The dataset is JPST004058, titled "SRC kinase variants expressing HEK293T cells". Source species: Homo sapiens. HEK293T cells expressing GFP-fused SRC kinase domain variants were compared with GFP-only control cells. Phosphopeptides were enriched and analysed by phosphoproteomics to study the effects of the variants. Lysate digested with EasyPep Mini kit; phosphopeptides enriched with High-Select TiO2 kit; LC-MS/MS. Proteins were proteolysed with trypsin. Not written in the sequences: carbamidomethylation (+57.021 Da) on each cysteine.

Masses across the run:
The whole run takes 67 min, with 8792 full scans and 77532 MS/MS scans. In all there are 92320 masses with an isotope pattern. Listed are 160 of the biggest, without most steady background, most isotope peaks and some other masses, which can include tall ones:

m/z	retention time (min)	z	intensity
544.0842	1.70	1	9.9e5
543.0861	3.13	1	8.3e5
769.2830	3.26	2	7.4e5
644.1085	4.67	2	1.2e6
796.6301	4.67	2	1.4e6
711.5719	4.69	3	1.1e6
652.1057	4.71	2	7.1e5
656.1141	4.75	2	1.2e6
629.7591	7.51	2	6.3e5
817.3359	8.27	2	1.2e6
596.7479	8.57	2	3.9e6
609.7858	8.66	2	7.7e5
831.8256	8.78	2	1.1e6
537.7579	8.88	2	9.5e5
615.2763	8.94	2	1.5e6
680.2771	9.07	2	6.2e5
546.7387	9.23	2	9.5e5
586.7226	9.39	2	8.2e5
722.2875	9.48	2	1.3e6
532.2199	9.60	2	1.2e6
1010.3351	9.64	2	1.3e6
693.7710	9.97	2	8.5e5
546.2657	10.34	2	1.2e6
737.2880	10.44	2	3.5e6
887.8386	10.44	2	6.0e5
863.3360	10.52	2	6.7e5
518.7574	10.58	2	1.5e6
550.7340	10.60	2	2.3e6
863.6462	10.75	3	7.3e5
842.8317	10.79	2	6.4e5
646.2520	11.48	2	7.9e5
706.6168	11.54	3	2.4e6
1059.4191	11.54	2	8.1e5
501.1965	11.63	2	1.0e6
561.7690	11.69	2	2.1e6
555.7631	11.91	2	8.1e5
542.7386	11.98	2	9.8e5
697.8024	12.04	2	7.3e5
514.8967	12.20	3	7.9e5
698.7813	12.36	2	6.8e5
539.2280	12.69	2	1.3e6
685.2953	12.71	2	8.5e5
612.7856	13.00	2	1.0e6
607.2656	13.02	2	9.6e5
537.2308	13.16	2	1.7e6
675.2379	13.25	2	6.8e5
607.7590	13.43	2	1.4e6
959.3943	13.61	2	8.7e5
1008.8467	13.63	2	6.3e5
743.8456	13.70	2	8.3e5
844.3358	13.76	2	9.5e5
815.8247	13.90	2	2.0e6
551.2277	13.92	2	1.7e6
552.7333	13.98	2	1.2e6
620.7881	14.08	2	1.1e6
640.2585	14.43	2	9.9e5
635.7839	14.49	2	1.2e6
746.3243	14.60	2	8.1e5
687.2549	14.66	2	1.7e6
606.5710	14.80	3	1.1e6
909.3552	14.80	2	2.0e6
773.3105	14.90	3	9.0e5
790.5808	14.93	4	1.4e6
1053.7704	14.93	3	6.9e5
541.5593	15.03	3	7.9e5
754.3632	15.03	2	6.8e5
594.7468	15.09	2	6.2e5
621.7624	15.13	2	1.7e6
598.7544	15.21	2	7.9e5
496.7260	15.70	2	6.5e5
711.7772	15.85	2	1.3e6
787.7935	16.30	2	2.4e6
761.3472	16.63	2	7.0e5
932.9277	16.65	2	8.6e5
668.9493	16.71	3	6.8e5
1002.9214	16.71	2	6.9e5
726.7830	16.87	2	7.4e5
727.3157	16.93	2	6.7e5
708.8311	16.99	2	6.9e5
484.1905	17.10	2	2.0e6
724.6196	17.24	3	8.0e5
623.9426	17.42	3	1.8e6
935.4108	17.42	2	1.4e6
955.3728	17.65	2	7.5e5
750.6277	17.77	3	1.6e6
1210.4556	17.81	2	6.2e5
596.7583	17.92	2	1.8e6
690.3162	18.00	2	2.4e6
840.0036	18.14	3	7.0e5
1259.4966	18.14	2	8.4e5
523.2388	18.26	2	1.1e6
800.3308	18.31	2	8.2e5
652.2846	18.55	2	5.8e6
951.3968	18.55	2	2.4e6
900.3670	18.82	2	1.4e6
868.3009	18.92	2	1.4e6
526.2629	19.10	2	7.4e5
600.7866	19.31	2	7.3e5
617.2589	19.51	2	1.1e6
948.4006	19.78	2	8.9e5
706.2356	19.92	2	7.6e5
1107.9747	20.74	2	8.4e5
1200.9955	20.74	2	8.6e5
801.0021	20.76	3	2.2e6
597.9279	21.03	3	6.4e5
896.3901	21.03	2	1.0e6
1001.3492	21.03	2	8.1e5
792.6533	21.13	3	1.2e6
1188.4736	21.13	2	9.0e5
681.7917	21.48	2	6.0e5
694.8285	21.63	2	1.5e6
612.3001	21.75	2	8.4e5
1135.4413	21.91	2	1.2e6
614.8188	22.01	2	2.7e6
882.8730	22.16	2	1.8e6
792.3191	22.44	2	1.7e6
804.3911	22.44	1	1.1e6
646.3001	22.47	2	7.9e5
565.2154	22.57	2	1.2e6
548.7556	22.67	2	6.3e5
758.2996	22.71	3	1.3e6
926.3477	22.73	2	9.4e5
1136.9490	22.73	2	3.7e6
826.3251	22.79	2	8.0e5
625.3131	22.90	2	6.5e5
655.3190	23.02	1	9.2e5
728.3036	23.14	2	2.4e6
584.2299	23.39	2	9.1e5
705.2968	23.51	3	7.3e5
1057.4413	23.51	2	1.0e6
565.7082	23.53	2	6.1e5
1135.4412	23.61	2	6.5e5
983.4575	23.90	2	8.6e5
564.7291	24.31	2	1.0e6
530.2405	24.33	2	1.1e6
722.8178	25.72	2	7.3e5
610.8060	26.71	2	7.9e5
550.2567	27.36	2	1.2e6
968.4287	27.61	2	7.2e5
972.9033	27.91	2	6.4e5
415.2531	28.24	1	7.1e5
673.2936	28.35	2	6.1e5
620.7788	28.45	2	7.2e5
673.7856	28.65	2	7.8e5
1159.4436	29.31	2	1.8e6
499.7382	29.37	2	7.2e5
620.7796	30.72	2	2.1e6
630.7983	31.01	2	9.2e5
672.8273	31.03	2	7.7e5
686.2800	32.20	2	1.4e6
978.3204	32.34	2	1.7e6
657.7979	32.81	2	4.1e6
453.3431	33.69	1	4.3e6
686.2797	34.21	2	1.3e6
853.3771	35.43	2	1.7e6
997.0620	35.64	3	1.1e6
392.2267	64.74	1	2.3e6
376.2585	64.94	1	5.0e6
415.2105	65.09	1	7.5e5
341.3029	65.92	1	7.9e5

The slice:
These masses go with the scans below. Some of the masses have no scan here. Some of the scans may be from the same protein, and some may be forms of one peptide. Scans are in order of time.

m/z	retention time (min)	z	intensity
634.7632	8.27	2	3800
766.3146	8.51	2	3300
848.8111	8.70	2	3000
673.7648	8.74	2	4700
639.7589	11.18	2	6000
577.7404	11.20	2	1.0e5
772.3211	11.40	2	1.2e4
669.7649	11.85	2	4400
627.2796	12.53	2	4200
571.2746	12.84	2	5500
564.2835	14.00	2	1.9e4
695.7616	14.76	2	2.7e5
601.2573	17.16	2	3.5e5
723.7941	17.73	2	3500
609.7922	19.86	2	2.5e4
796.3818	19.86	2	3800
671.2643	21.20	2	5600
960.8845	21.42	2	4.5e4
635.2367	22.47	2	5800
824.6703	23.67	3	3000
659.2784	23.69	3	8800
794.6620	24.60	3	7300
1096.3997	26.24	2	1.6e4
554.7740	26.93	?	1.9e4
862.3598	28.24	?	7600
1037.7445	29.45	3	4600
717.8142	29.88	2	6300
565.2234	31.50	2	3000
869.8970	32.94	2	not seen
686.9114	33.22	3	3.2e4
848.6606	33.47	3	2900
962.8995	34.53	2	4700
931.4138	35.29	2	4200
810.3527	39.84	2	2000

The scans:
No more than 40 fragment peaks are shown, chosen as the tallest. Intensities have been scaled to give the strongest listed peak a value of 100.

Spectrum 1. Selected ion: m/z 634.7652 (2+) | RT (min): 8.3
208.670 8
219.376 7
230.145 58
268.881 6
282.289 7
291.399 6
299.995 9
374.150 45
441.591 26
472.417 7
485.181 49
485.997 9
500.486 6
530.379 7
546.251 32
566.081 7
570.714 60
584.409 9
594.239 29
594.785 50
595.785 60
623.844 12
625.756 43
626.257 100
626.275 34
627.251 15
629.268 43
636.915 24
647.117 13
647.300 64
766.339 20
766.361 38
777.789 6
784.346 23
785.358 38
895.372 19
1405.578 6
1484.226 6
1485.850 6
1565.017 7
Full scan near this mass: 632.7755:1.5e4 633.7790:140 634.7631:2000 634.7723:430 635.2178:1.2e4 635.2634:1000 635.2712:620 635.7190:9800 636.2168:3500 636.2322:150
Peptide call: Y(+79.97)IQHTY(+79.97)RK
Posterior probability: 90%
Protein: Rho GDP-dissociation inhibitor 1 (ARHGDIA, P52565)
Peaks accounted for: 546.251: y3, 647.300: y4, 784.346: y5, 485.181: b3, 629.268: y4-H2O, 766.339: y5-H2O, 895.372: y6-NH3, 625.756: parent-H2O^2, 626.257: parent-NH3^2

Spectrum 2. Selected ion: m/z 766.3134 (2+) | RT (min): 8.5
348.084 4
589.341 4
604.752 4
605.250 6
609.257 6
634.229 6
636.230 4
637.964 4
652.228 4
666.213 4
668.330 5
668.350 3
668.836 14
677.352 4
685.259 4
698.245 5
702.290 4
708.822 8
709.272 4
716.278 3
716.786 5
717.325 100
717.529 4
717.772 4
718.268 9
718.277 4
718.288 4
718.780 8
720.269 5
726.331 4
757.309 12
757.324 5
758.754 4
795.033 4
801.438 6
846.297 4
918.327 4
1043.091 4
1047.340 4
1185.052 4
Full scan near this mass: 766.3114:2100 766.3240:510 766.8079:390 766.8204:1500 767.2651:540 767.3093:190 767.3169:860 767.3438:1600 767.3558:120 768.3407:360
Peptide call: KPS(+79.97)DGS(+79.97)PDTKPSR
Posterior probability: 45%
Next best: KPS(+79.97)DGSPDTKPS(+79.97)R (20%); KPS(+79.97)DGSPDT(+79.97)KPSR (15%); KPSDGS(+79.97)PDTKPS(+79.97)R (5%)
Protein: Proline-rich protein PRCC (PRCC, Q92733)
Peaks accounted for (best match): 604.752: y11-H3PO4^2, 634.229: b6-H3PO4, 846.297: b8-H3PO4, 717.325: parent-H3PO4^2, 757.309: parent-H2O^2

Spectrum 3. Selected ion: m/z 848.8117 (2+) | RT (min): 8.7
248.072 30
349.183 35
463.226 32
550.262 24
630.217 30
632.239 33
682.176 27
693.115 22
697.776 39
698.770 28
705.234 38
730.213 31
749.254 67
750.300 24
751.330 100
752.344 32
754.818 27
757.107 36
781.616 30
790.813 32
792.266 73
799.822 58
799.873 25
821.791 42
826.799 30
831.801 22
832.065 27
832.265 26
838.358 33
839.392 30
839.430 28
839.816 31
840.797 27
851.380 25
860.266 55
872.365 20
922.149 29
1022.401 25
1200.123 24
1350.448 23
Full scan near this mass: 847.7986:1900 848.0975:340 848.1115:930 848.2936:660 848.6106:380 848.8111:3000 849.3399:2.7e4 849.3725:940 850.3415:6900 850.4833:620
Peptide call: ISSCS(+79.97)DESSNSNSSR
Posterior probability: 95%
Protein: Ankyrin repeat domain-containing protein 17 (ANKRD17, O75179)
Peaks accounted for: 349.183: y3, 463.226: y4, 550.262: y5, 751.330: y7, 838.358: y8, 705.234: y12^2, 792.266: y14^2, 730.213: b6, 632.239: b6-H3PO4, 799.822: parent-H3PO4^2

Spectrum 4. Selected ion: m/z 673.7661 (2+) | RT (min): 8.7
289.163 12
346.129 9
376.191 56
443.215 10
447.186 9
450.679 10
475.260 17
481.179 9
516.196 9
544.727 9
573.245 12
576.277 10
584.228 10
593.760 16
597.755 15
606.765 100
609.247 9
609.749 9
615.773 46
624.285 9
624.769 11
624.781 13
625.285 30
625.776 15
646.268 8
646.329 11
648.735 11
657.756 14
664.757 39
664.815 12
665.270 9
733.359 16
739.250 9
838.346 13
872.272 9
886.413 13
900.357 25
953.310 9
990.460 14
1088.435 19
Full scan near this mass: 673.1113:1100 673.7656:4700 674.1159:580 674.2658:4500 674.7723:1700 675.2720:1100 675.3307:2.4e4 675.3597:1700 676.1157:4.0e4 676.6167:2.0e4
Peptide call: EESTS(+79.97)SGNVSNR
Posterior probability: 95%
Protein: Transcription elongation factor A protein 1 (TCEA1, P23193)
Peaks accounted for: 289.163: y2, 376.191: y3, 475.260: y4, 646.329: y6, 733.359: y7, 900.357: y8, 450.679: y8^2, 1088.435: y10, 544.727: y10^2, 609.247: y11^2, 346.129: b3, 872.272: b8, 990.460: y10-H3PO4, 516.196: b5-H3PO4, 953.310: b9-H2O, 624.781: parent-H3PO4^2, 664.757: parent-H2O^2, 609.749: y11^2 13C

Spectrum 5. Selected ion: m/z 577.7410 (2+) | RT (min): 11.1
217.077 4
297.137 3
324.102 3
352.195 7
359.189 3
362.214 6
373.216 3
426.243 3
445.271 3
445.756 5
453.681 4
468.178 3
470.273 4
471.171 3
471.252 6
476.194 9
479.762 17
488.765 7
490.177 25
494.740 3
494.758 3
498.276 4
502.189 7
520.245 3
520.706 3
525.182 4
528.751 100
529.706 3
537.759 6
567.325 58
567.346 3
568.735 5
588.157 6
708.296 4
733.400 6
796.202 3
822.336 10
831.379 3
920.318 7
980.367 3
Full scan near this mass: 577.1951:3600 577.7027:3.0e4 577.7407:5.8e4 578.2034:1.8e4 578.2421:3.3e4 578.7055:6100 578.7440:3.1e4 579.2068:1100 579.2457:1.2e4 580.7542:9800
Peptide call: RS(+79.97)PS(+79.97)PPPTR
Posterior probability: 99%
Protein: Serine/arginine repetitive matrix protein 1 (SRRM1, Q8IYB3)
Peaks accounted for: 373.216: y3, 470.273: y4, 567.325: y5, 831.379: y7, 324.102: b2, 588.157: b4, 980.367: b8, 733.400: y7-H3PO4, 490.177: b4-H3PO4, 528.751: parent-H3PO4^2, 568.735: parent-H2O^2

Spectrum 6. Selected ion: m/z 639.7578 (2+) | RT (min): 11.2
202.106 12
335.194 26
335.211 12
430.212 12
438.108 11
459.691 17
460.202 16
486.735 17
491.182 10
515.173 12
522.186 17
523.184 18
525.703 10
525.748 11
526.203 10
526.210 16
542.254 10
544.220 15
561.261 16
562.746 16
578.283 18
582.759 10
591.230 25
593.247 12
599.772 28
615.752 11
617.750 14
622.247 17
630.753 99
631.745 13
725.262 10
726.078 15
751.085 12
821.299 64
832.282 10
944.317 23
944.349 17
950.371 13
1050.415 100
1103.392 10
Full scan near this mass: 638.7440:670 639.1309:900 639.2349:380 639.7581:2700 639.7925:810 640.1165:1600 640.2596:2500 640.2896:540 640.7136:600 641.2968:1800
Peptide call: PMTQY(+79.97)QDTSK
Posterior probability: 95%
Protein: Survival of motor neuron-related-splicing factor 30 (SMNDC1, O75940)
Peaks accounted for: 335.194: y3, 578.283: y5, 821.299: y6, 1050.415: y8, 525.703: y8^2, 591.230: y9^2, 944.317: b7, 561.261: y5-NH3, 630.753: parent-H2O^2, 526.203: y8^2 13C

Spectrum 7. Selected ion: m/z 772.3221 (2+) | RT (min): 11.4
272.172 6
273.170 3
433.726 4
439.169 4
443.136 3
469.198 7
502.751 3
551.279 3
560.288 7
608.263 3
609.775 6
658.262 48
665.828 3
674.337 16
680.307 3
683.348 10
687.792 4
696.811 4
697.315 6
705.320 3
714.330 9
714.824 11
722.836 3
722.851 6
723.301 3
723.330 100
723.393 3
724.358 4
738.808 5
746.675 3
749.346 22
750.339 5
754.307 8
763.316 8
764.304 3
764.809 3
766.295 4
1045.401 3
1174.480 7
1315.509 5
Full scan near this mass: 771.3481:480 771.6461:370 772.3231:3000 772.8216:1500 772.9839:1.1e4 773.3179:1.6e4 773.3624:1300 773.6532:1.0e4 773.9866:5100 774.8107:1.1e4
Peptide call: VEPSSQS(+79.97)PGRS(+79.97)PR
Posterior probability: 70%
Next best: VEPSS(+79.97)QSPGRS(+79.97)PR (10%); VEPS(+79.97)SQSPGRS(+79.97)PR (5%)
Protein: ELKS/Rab6-interacting/CAST family member 1 (ERC1, Q8IUD2)
Peaks accounted for (best match): 272.172: y2, 439.169: y3, 749.346: y6, 1315.509: y11, 658.262: y11^2, 697.315: b7-H3PO4, 1174.480: b11-H3PO4, 723.330: parent-H3PO4^2, 763.316: parent-H2O^2

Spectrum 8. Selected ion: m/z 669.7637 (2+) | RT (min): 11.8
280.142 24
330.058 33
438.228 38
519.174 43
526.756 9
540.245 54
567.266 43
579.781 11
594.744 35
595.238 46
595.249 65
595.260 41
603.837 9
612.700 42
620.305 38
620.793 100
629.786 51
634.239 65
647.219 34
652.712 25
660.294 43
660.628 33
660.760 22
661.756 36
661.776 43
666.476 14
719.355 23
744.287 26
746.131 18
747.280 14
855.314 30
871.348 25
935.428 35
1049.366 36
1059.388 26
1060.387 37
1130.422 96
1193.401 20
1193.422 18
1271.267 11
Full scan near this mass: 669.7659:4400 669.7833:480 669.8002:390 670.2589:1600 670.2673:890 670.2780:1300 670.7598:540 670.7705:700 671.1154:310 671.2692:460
Peptide call: AHAGEEPY(+79.97)PCK
Posterior probability: 99%
Protein: Zinc finger protein 124 (ZNF124, Q15973)
Peaks accounted for: 647.219: y4, 744.287: y5, 1059.388: y8, 1130.422: y9, 634.239: y10^2, 280.142: b3, 595.249: b6, 855.314: y6-H2O, 660.760: parent-H2O^2

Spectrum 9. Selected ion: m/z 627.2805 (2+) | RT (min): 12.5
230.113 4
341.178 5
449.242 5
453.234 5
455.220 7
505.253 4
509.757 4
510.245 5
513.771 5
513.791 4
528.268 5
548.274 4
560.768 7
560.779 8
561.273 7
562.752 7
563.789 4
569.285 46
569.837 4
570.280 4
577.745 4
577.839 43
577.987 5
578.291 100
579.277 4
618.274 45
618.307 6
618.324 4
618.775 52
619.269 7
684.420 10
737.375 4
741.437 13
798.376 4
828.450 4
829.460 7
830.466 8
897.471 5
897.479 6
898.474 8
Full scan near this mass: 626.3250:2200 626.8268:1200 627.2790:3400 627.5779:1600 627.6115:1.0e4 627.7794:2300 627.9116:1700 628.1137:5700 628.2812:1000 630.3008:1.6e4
Peptide call: ESES(+79.97)GGLRPNK
Posterior probability: 45%
Next best: ES(+79.97)ESGGLRPNK (45%)
Protein: Mediator of RNA polymerase II transcription subunit 8 (MED8, Q96G25)
Peaks accounted for (best match): 684.420: y6, 741.437: y7, 562.752: y10^2, 341.178: y3-NH3, 510.245: y9-H2O^2, 513.771: y10-H3PO4^2, 798.376: b8-H3PO4, 578.291: parent-H3PO4^2, 618.274: parent-H2O^2, 618.775: parent-NH3^2

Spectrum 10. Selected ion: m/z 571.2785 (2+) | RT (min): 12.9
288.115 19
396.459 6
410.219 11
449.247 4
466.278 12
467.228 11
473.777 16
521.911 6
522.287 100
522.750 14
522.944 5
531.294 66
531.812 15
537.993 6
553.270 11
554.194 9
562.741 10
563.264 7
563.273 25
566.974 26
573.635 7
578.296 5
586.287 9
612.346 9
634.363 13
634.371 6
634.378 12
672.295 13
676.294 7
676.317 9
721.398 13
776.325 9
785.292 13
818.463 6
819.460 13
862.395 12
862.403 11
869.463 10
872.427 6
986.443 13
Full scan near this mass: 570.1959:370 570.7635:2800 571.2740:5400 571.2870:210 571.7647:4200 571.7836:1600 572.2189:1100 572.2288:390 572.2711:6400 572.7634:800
Peptide call: RS(+79.97)PSPAPPPR
Posterior probability: 95%
Protein: Serine/arginine repetitive matrix protein 1 (SRRM1, Q8IYB3)
Peaks accounted for: 466.278: y4, 634.371: y6, 721.398: y7, 818.463: y8, 676.294: b6, 449.247: y4-NH3, 410.219: b4-H3PO4, 578.296: b6-H3PO4, 869.463: b9-H3PO4, 522.287: parent-H3PO4^2

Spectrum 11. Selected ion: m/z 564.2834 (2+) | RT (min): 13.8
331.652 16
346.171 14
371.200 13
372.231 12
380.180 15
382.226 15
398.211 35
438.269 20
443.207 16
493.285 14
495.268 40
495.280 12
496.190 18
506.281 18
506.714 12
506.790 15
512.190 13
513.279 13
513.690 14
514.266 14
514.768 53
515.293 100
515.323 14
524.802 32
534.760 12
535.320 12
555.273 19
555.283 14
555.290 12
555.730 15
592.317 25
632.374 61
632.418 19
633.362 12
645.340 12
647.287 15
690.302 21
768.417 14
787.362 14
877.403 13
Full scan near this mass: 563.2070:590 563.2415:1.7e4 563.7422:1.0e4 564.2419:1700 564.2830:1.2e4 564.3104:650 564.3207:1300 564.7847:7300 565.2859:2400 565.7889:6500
Peptide call: RTAS(+79.97)PPPPPK
Posterior probability: 85%
Next best: RT(+79.97)ASPPPPPK (5%)
Protein: Serine/arginine repetitive matrix protein 1 (SRRM1, Q8IYB3)
Peaks accounted for (best match): 438.269: y4, 535.320: y5, 632.374: y6, 496.190: b4, 690.302: b6, 398.211: b4-H3PO4, 495.268: b5-H3PO4, 592.317: b6-H3PO4, 515.293: parent-H3PO4^2, 555.283: parent-H2O^2

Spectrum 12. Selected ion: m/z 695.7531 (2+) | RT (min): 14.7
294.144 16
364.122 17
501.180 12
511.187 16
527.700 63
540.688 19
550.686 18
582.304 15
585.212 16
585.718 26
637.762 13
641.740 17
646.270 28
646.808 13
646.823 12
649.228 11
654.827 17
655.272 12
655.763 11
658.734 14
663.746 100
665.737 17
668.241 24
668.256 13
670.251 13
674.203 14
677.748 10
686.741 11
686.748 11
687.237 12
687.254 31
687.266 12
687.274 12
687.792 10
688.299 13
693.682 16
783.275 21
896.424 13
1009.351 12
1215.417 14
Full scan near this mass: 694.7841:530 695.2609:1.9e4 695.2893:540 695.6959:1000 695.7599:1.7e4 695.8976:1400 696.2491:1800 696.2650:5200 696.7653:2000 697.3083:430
Peptide call: HDEEDY(+79.97)VEM(+15.99)K
Posterior probability: 90%
Protein: Sin3 histone deacetylase corepressor complex component SDS3 (SUDS3, Q9H7L9)
Peaks accounted for: 294.144: y2, 1009.351: y7, 511.187: b4, 364.122: b3-H2O, 663.746: parent-CH4SO^2, 686.741: parent-H2O^2, 687.237: parent-NH3^2

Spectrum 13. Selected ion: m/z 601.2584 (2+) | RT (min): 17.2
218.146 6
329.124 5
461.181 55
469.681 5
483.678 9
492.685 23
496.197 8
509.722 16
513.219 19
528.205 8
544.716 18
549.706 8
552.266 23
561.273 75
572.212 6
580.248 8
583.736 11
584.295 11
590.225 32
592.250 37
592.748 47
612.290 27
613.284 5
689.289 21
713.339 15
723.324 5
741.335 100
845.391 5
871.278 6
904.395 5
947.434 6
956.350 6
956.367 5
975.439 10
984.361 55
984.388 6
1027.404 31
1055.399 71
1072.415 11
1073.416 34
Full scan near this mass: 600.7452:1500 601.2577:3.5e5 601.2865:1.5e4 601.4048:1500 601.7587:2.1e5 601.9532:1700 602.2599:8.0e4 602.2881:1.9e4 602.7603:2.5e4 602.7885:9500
Peptide call: LY(+79.97)RVEY(+79.97)AK
Posterior probability: 99%
Protein: Poly [ADP-ribose] polymerase 1 (PARP1, P09874)
Peaks accounted for: 218.146: y2, 461.181: y3, 590.225: y4, 689.289: y5, 845.391: y6, 544.716: y7^2, 513.219: b3, 612.290: b4, 741.335: b5, 984.361: b6, 492.685: b6^2, 1055.399: b7, 528.205: b7^2, 572.212: y4-H2O, 496.197: b3-NH3, 723.324: b5-H2O, 483.678: b6-H2O^2, 329.124: a2, 584.295: a4, 713.339: a5, 956.367: a6, 1027.404: a7, 552.266: parent-H3PO4^2, 592.250: parent-H2O^2, 592.748: parent-NH3^2

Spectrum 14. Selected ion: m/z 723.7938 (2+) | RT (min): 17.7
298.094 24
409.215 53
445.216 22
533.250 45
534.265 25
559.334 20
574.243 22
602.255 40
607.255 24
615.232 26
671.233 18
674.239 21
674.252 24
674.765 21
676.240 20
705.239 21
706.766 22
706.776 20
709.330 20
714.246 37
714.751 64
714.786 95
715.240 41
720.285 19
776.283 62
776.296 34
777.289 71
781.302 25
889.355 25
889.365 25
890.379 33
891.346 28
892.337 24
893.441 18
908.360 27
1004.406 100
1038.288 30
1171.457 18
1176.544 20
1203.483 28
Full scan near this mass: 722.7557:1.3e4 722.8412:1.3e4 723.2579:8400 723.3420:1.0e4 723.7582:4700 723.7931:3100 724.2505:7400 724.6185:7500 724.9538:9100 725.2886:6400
Peptide call: QDAQDLY(+79.97)EAGEK
Posterior probability: 90%
Protein: Annexin A4 (ANXA4, P09525)
Peaks accounted for: 533.250: y5, 776.283: y6, 889.365: y7, 1004.406: y8, 1203.483: y10, 602.255: y10^2, 714.786: parent-H2O^2

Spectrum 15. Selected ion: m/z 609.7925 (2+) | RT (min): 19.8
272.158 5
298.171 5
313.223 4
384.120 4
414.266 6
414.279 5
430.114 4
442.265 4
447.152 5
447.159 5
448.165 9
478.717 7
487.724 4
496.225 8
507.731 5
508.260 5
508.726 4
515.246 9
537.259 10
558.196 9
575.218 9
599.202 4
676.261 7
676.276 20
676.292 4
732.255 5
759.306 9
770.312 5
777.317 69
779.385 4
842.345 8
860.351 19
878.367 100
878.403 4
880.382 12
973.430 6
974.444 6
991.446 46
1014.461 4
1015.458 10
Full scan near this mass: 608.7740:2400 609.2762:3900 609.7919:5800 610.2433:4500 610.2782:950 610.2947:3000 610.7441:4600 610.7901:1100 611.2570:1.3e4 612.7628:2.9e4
Peptide call: GAVLTTTQY(+79.97)GK
Posterior probability: 99%
Protein: FMR1-interacting protein NUFIP1 (NUFIP1, Q9UHK0)
Peaks accounted for: 447.159: y3, 575.218: y4, 676.276: y5, 777.317: y6, 878.367: y7, 991.446: y8, 496.225: y8^2, 442.265: b5, 1015.458: b9, 558.196: y4-NH3, 759.306: y6-H2O, 860.351: y7-H2O, 973.430: y8-H2O, 487.724: y8-NH3^2, 537.259: y9-NH3^2

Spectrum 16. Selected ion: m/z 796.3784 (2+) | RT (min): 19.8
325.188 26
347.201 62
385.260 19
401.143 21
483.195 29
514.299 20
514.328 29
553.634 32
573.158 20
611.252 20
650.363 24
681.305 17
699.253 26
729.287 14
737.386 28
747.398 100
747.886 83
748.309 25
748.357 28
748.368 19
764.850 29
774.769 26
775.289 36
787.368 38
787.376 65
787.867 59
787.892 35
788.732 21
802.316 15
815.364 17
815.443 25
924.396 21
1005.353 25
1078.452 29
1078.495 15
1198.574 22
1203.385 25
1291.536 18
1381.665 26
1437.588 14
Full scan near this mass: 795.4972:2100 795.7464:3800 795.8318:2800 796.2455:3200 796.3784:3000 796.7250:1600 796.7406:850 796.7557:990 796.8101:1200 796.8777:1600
Peptide call: LPNSKQS(+79.97)QDEPLR
Posterior probability: 85%
Next best: LPNS(+79.97)KQSQDEPLR (5%)
Protein: TAR DNA-binding protein 43 (TARDBP, Q13148)
Peaks accounted for (best match): 385.260: y3, 514.299: y4, 924.396: y7, 325.188: b3, 1078.452: b9, 650.363: b6-H2O, 737.386: b7-H3PO4, 747.398: parent-H3PO4^2, 787.368: parent-H2O^2, 787.867: parent-NH3^2

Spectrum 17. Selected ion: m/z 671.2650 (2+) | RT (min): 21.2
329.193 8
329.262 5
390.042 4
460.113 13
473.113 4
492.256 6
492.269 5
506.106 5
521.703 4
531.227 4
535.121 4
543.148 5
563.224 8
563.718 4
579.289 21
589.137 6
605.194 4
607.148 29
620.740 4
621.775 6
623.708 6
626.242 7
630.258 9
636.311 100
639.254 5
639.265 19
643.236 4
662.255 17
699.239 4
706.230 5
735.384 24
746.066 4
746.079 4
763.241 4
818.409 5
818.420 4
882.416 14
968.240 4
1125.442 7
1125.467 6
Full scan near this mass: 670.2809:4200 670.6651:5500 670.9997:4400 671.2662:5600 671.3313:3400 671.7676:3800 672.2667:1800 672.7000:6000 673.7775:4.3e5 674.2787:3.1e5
Peptide call: TDY(+79.97)M(+15.99)VGSYGPR
Posterior probability: 99%
Protein: Rho GDP-dissociation inhibitor 1 (ARHGDIA, P52565)
Peaks accounted for: 329.193: y3, 492.256: y4, 579.289: y5, 636.311: y6, 735.384: y7, 882.416: y8, 1125.442: y9, 563.224: y9^2, 620.740: y10^2, 460.113: b3, 607.148: b4, 763.241: b6, 818.420: y8-CH4SO, 531.227: y9-CH4SO^2, 543.148: b4-CH4SO, 589.137: b4-H2O, 699.239: b6-CH4SO, 639.265: parent-CH4SO^2, 662.255: parent-H2O^2

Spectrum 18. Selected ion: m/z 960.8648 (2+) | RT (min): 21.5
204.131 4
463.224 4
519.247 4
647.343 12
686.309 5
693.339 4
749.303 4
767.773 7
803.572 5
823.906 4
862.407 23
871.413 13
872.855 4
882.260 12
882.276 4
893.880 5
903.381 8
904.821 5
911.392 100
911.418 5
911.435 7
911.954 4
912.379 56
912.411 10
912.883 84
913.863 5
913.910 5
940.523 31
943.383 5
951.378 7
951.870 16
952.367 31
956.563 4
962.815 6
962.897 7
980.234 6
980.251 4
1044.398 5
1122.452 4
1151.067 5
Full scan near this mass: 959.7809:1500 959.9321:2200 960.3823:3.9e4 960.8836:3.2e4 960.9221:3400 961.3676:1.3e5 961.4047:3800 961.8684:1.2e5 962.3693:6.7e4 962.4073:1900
Peptide call: no peptide assigned

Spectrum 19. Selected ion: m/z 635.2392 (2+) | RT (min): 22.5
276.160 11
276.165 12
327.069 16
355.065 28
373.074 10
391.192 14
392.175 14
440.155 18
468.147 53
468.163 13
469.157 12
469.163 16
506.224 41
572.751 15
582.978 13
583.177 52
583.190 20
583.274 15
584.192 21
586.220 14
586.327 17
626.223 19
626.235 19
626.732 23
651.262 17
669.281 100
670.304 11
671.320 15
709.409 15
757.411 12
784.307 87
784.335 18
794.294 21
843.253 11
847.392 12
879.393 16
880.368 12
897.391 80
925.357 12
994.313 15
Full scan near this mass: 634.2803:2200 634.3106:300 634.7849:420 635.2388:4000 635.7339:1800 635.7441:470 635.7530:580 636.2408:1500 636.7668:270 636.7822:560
Peptide call: EY(+79.97)LDYDDTR
Posterior probability: 99%
Protein: Nucleolar complex protein 4 homolog (NOC4L, Q9BVI4)
Peaks accounted for: 276.165: y2, 391.192: y3, 669.281: y5, 784.307: y6, 897.391: y7, 373.074: b2, 880.368: y7-NH3, 355.065: b2-H2O, 468.147: b3-H2O, 583.177: b4-H2O, 626.235: parent-H2O^2, 626.732: parent-H2O^2 13C

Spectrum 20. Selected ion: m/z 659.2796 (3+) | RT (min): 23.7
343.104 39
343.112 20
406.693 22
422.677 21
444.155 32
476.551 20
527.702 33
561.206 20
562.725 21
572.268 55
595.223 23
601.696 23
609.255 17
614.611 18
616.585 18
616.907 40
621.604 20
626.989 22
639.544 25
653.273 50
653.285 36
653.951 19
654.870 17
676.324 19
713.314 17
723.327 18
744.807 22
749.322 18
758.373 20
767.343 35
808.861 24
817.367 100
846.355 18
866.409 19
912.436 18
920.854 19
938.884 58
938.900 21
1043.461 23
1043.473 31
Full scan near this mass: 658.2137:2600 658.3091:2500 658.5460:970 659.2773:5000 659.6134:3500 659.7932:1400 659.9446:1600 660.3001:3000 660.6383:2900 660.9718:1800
Peptide call: VY(+79.97)TSTSDVMTHENFHK
Posterior probability: 90%
Protein: Zinc finger protein castor homolog 1 (CASZ1, Q86V15)
Peaks accounted for: 912.436: y7, 1043.473: y8, 723.327: y12^2, 817.367: y14^2, 938.884: y15^2, 343.104: b2, 444.155: b3, 808.861: y14-NH3^2, 653.273: parent-H2O^3

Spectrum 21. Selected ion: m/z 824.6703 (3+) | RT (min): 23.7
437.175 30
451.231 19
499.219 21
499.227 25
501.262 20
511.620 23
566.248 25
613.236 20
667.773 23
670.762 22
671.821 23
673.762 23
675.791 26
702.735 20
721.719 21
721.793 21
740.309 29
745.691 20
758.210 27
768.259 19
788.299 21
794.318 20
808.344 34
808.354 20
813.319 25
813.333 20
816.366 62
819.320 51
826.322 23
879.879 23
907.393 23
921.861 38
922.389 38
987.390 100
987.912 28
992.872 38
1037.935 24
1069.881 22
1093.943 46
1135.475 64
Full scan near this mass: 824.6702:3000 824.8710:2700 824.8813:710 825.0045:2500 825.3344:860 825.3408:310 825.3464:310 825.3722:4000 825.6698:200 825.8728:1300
Peptide call: GNNNVMSNYEAY(+79.97)KPSTGAM(+15.99)GDR
Posterior probability: 40%
Next best: GNNNVMSNY(+79.97)EAYKPSTGAM(+15.99)GDR (20%)
Protein: ATP-dependent RNA helicase DDX42 (DDX42, Q86XP3), if the peptide is right
Peaks accounted for (best match): 907.393: y9, 921.861: y16^2, 987.390: y17^2, 1093.943: y19^2, 499.227: b5, 613.236: b6-NH3, 813.333: b8-H2O

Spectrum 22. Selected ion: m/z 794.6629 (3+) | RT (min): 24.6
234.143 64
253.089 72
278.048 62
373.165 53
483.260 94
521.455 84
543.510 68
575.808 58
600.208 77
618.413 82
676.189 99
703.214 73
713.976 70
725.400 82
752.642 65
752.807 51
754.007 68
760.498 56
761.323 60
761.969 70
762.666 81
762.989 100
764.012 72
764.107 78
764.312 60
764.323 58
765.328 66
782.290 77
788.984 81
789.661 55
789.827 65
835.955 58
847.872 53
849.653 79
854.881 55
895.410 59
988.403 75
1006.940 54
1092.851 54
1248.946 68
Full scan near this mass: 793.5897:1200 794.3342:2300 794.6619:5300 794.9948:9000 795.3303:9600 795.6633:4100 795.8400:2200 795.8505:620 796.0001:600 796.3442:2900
Peptide call: DKEEEEEVAGGDCIGSTVY(+79.97)SK
Posterior probability: 50%
Next best: DKEEEEEVAGGDCIGS(+79.97)TVYSK (5%)
Protein: Protein SAAL1 (SAAL1, Q96ER3), if the peptide is right
Peaks accounted for (best match): 234.143: y2, 764.323: y6, 373.165: b3, 988.403: b8, 788.984: parent-NH3^3

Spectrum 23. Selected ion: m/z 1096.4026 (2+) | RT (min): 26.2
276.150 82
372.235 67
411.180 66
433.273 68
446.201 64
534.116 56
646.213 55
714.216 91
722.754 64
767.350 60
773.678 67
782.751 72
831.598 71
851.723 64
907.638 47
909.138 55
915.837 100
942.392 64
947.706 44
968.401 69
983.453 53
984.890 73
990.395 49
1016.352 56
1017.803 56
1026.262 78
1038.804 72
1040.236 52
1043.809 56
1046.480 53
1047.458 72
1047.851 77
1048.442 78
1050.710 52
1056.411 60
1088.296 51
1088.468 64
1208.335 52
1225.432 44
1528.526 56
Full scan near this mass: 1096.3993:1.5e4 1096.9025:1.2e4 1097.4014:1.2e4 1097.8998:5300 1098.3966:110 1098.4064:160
Peptide call: LHCIVTY(+79.97)CEY(+79.97)CQEEK
Posterior probability: 55%
Protein: Zinc finger MYM-type protein 2 (ZMYM2, Q9UBW7), if the peptide is right
Peaks accounted for: 276.150: y2, 411.180: b3

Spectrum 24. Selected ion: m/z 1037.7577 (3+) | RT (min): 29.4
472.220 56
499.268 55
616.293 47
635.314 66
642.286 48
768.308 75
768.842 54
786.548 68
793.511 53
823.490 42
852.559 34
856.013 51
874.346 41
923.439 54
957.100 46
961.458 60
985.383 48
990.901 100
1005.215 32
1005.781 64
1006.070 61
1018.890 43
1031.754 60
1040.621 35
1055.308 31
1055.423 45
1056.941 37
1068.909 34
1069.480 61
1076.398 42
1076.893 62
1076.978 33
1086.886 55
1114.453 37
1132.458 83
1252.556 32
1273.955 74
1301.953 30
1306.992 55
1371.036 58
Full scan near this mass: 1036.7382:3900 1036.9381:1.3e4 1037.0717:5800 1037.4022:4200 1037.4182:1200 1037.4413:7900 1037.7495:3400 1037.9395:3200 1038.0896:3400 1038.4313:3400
Peptide call: LWAQDGSEDEPPKDSDGEDPET(+79.97)AAVGCR
Posterior probability: 35%
Next best: LWAQDGSEDEPPKDS(+79.97)DGEDPETAAVGCR (20%)
Protein: Sterile alpha motif domain-containing protein 11 (SAMD11, Q96NU1), if the peptide is right
Peaks accounted for (best match): 990.901: y18^2, 1055.423: y19^2, 1306.992: y24^2, 1371.036: y25^2, 499.268: b4, 616.293: y6-NH3, 985.383: b9-NH3, 1114.453: b10-NH3, 1031.754: parent-H2O^3

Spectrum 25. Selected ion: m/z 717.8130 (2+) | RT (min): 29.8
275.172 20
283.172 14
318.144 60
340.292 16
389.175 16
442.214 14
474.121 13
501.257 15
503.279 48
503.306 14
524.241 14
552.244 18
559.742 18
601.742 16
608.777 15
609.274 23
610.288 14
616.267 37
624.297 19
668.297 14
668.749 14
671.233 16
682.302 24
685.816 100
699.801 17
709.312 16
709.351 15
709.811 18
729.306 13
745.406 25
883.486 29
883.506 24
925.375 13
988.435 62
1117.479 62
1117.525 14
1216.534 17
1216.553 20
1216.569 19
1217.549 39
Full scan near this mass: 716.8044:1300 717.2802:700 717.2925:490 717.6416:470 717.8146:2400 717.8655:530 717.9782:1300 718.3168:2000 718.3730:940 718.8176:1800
Peptide call: AM(+15.99)VEY(+79.97)EIDLQK
Posterior probability: 99%
Protein: Poly [ADP-ribose] polymerase 1 (PARP1, P09874)
Peaks accounted for: 275.172: y2, 503.279: y4, 745.406: y6, 988.435: y7, 1117.479: y8, 1216.553: y9, 608.777: y9^2, 682.302: y10^2, 318.144: b3, 685.816: parent-CH4SO^2, 709.312: parent-NH3^2, 709.811: parent-NH3^2 13C

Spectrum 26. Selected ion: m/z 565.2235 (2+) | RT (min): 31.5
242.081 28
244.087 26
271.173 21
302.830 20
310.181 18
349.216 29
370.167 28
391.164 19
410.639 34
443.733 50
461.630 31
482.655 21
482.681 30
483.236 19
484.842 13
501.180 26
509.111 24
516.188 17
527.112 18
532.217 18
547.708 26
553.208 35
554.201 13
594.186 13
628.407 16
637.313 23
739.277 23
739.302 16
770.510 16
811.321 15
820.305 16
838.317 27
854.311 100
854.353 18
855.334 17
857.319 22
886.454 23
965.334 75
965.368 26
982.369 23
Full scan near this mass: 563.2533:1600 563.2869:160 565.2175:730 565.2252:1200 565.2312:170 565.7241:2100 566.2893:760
Peptide call: FQDWY(+79.97)YK
Posterior probability: 80%
Next best: FQDWYY(+79.97)K (20%)
Protein: Zinc finger MYM-type protein 2 (ZMYM2, Q9UBW7)
Peaks accounted for (best match): 310.181: y2, 553.208: y3, 739.277: y4, 854.311: y5, 982.369: y6, 391.164: b3, 482.681: y6-H2O^2, 965.334: b6-H2O

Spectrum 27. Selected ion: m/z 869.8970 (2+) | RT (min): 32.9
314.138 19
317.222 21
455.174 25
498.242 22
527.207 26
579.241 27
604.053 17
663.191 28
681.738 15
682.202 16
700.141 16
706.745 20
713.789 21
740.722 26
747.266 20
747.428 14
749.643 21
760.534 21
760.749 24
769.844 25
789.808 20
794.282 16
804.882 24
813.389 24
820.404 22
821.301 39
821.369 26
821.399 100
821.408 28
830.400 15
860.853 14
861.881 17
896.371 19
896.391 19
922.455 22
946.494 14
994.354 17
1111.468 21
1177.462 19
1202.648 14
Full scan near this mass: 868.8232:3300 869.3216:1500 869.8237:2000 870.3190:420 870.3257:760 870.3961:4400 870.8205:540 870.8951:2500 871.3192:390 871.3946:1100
Peptide call: AEAEGSPAAEPS(+79.97)PFLGK as its M+1 isotope
Posterior probability: 35%
Next best: AEAEGS(+79.97)PAAEPSPFLGK as its M+1 isotope (15%)
Protein: Zinc finger protein castor homolog 1 (CASZ1, Q86V15), if the peptide is right
Peaks accounted for (best match): 317.222: y3, 1177.462: b12, 527.207: b6-H2O, 820.404: parent-H3PO4^2

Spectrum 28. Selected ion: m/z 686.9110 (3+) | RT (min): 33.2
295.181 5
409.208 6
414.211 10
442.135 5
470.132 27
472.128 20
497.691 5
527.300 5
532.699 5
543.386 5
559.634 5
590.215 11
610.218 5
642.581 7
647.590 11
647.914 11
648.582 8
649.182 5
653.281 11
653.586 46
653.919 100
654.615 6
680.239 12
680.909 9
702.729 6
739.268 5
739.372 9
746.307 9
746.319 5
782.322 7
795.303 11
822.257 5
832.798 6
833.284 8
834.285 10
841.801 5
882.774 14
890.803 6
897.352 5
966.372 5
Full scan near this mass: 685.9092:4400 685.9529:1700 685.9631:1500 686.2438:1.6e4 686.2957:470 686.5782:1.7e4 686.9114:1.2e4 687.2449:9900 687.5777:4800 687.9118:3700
Peptide call: none found

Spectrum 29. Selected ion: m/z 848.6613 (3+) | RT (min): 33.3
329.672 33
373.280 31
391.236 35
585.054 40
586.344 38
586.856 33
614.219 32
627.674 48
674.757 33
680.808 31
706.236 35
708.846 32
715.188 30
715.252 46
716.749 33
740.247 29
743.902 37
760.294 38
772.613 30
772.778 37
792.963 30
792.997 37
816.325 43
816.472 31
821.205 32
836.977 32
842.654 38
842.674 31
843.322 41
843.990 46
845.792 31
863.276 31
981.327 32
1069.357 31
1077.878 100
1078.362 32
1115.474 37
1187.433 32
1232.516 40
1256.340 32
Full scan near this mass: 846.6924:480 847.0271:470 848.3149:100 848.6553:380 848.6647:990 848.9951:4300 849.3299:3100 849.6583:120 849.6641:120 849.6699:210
Peptide call: AVSGY(+79.97)QSHDDSSDNSECSFPFK
Posterior probability: 55%
Protein: Zinc finger MYM-type protein 2 (ZMYM2, Q9UBW7), if the peptide is right
Peaks accounted for: 391.236: y3, 1115.474: y9, 760.294: y13^2, 1187.433: y20^2, 614.219: b11^2, 715.252: b13^2, 706.236: b13-H2O^2, 842.654: parent-H2O^3

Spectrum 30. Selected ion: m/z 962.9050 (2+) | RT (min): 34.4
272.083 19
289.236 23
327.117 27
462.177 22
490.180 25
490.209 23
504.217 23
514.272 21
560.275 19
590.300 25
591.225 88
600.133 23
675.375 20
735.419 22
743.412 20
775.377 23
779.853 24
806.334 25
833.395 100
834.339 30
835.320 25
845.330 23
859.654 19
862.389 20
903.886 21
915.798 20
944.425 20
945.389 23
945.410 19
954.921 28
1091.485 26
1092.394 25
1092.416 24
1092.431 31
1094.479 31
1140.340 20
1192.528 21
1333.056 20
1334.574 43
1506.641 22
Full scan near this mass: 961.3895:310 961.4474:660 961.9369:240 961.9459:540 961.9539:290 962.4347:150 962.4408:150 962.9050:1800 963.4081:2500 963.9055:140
Peptide call: DSSEATGWEEPS(+79.97)PPSIR
Posterior probability: 60%
Next best: DSSEATGWEEPSPPS(+79.97)IR (25%)
Protein: Trinucleotide repeat-containing gene 6C protein (TNRC6C, Q9HCJ0)
Peaks accounted for (best match): 833.395: y7, 1091.485: y9, 1334.574: y11, 1506.641: y13, 490.180: b5, 591.225: b6, 834.339: b8, 1092.416: b10, 735.419: y7-H3PO4, 944.425: y8-H2O, 945.410: y8-NH3, 590.300: y10-H3PO4^2, 272.083: b3-H2O, 806.334: a8

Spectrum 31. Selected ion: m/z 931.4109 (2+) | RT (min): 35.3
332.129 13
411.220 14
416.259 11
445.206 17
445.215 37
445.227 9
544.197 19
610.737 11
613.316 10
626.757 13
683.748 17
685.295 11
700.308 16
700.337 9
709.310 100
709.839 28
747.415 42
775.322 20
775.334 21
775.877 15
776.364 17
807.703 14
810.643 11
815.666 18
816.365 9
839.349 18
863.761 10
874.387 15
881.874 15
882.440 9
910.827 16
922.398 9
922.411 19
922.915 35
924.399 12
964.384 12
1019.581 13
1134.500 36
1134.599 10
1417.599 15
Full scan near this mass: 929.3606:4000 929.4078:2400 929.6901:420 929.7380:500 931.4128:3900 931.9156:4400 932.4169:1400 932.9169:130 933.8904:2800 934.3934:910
Peptide call: LAEMPADSGY(+79.97)PAYLGAR
Posterior probability: 75%
Next best: LAEMPADS(+79.97)GYPAYLGAR (10%)
Protein: V-type proton ATPase catalytic subunit A (ATP6V1A, P38606)
Peaks accounted for (best match): 416.259: y4, 747.415: y7, 1134.500: y10, 1417.599: y13, 709.310: y13^2, 839.349: y15^2, 445.215: b4, 700.308: y13-H2O^2, 882.440: parent-H3PO4^2, 922.411: parent-H2O^2, 922.915: parent-NH3^2, 332.129: internal AEM

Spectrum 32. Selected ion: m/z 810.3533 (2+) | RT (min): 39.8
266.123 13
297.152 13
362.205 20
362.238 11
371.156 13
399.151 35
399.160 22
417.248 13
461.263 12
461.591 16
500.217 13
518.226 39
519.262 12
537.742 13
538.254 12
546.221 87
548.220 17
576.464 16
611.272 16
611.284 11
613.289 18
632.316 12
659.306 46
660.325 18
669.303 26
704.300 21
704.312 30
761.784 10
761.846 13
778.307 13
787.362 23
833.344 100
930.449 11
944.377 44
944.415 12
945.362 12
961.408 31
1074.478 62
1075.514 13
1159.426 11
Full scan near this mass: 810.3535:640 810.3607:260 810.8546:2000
Peptide call: (-17.03)-QTADFLQEY(+79.97)VTNK
Posterior probability: 99%
Protein: A-kinase anchor protein 8-like (AKAP8L, Q9ULX6)
Peaks accounted for: 362.205: y3, 461.263: y4, 704.300: y5, 833.344: y6, 961.408: y7, 1074.478: y8, 537.742: y8^2, 611.284: y9^2, 704.312: y11^2, 399.151: b4, 546.221: b5, 659.306: b6, 787.362: b7, 1159.426: b9, 944.377: y7-NH3, 371.156: a4, 518.226: a5

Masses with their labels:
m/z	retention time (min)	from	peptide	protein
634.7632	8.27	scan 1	Y(+79.97)IQHTY(+79.97)RK	ARHGDIA
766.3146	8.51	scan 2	KPS(+79.97)DGS(+79.97)PDTKPSR (site uncertain)	PRCC
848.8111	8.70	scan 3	ISSCS(+79.97)DESSNSNSSR	ANKRD17
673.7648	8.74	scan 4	EESTS(+79.97)SGNVSNR	TCEA1
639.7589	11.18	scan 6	PMTQY(+79.97)QDTSK	SMNDC1
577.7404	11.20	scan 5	RS(+79.97)PS(+79.97)PPPTR	SRRM1
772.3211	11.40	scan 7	VEPSSQS(+79.97)PGRS(+79.97)PR (site uncertain)	ERC1
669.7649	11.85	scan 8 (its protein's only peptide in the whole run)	AHAGEEPY(+79.97)PCK	ZNF124 (rests on one peptide)
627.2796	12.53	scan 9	ESES(+79.97)GGLRPNK (site uncertain)	MED8
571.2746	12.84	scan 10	RS(+79.97)PSPAPPPR	SRRM1
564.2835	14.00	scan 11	RTAS(+79.97)PPPPPK (site uncertain)	SRRM1
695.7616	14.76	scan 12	HDEEDY(+79.97)VEM(+15.99)K	SUDS3
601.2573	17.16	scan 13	LY(+79.97)RVEY(+79.97)AK	PARP1
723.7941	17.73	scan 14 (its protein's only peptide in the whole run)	QDAQDLY(+79.97)EAGEK	ANXA4 (rests on one peptide)
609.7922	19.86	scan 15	GAVLTTTQY(+79.97)GK	NUFIP1
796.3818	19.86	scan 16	LPNSKQS(+79.97)QDEPLR (site uncertain)	TARDBP
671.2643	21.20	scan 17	TDY(+79.97)M(+15.99)VGSYGPR	ARHGDIA
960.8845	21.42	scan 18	unknown	-
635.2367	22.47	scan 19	EY(+79.97)LDYDDTR	NOC4L
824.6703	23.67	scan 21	GNNNVMSNYEAY(+79.97)KPSTGAM(+15.99)GDR (only a guess)	DDX42, if the peptide is right
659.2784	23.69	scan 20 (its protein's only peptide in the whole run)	VY(+79.97)TSTSDVMTHENFHK	CASZ1 (rests on one peptide)
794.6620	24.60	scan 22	DKEEEEEVAGGDCIGSTVY(+79.97)SK (only a guess)	SAAL1, if the peptide is right
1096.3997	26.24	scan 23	LHCIVTY(+79.97)CEY(+79.97)CQEEK (uncertain)	ZMYM2, if the peptide is right
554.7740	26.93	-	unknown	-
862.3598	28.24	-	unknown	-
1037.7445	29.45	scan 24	LWAQDGSEDEPPKDSDGEDPET(+79.97)AAVGCR (only a guess)	SAMD11, if the peptide is right
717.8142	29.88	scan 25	AM(+15.99)VEY(+79.97)EIDLQK	PARP1
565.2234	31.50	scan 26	FQDWY(+79.97)YK (site uncertain)	ZMYM2
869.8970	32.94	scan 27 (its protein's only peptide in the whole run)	AEAEGSPAAEPS(+79.97)PFLGK as its M+1 isotope (only a guess)	CASZ1, if the peptide is right (rests on one peptide)
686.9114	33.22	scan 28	unknown	-
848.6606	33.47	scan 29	AVSGY(+79.97)QSHDDSSDNSECSFPFK (uncertain)	ZMYM2, if the peptide is right
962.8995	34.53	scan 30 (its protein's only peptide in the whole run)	DSSEATGWEEPS(+79.97)PPSIR (site uncertain)	TNRC6C (rests on one peptide)
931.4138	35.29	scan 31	LAEMPADSGY(+79.97)PAYLGAR (site uncertain)	ATP6V1A
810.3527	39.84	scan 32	(-17.03)-QTADFLQEY(+79.97)VTNK	AKAP8L

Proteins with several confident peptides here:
- Scans 1 and 17: 2 peptides of Rho GDP-dissociation inhibitor 1 (ARHGDIA, P52565). These scans cover residues 128-135 and 142-152 of its 204 residues.
- Scans 5, 10 and 11: 3 peptides of Serine/arginine repetitive matrix protein 1 (SRRM1, Q8IYB3). These scans cover residues 548-556, 559-568 and 613-622 of its 904 residues.
- Scans 13 and 25: 2 peptides of Poly [ADP-ribose] polymerase 1 (PARP1, P09874). These scans cover residues 8-15 and 685-695 of its 1014 residues.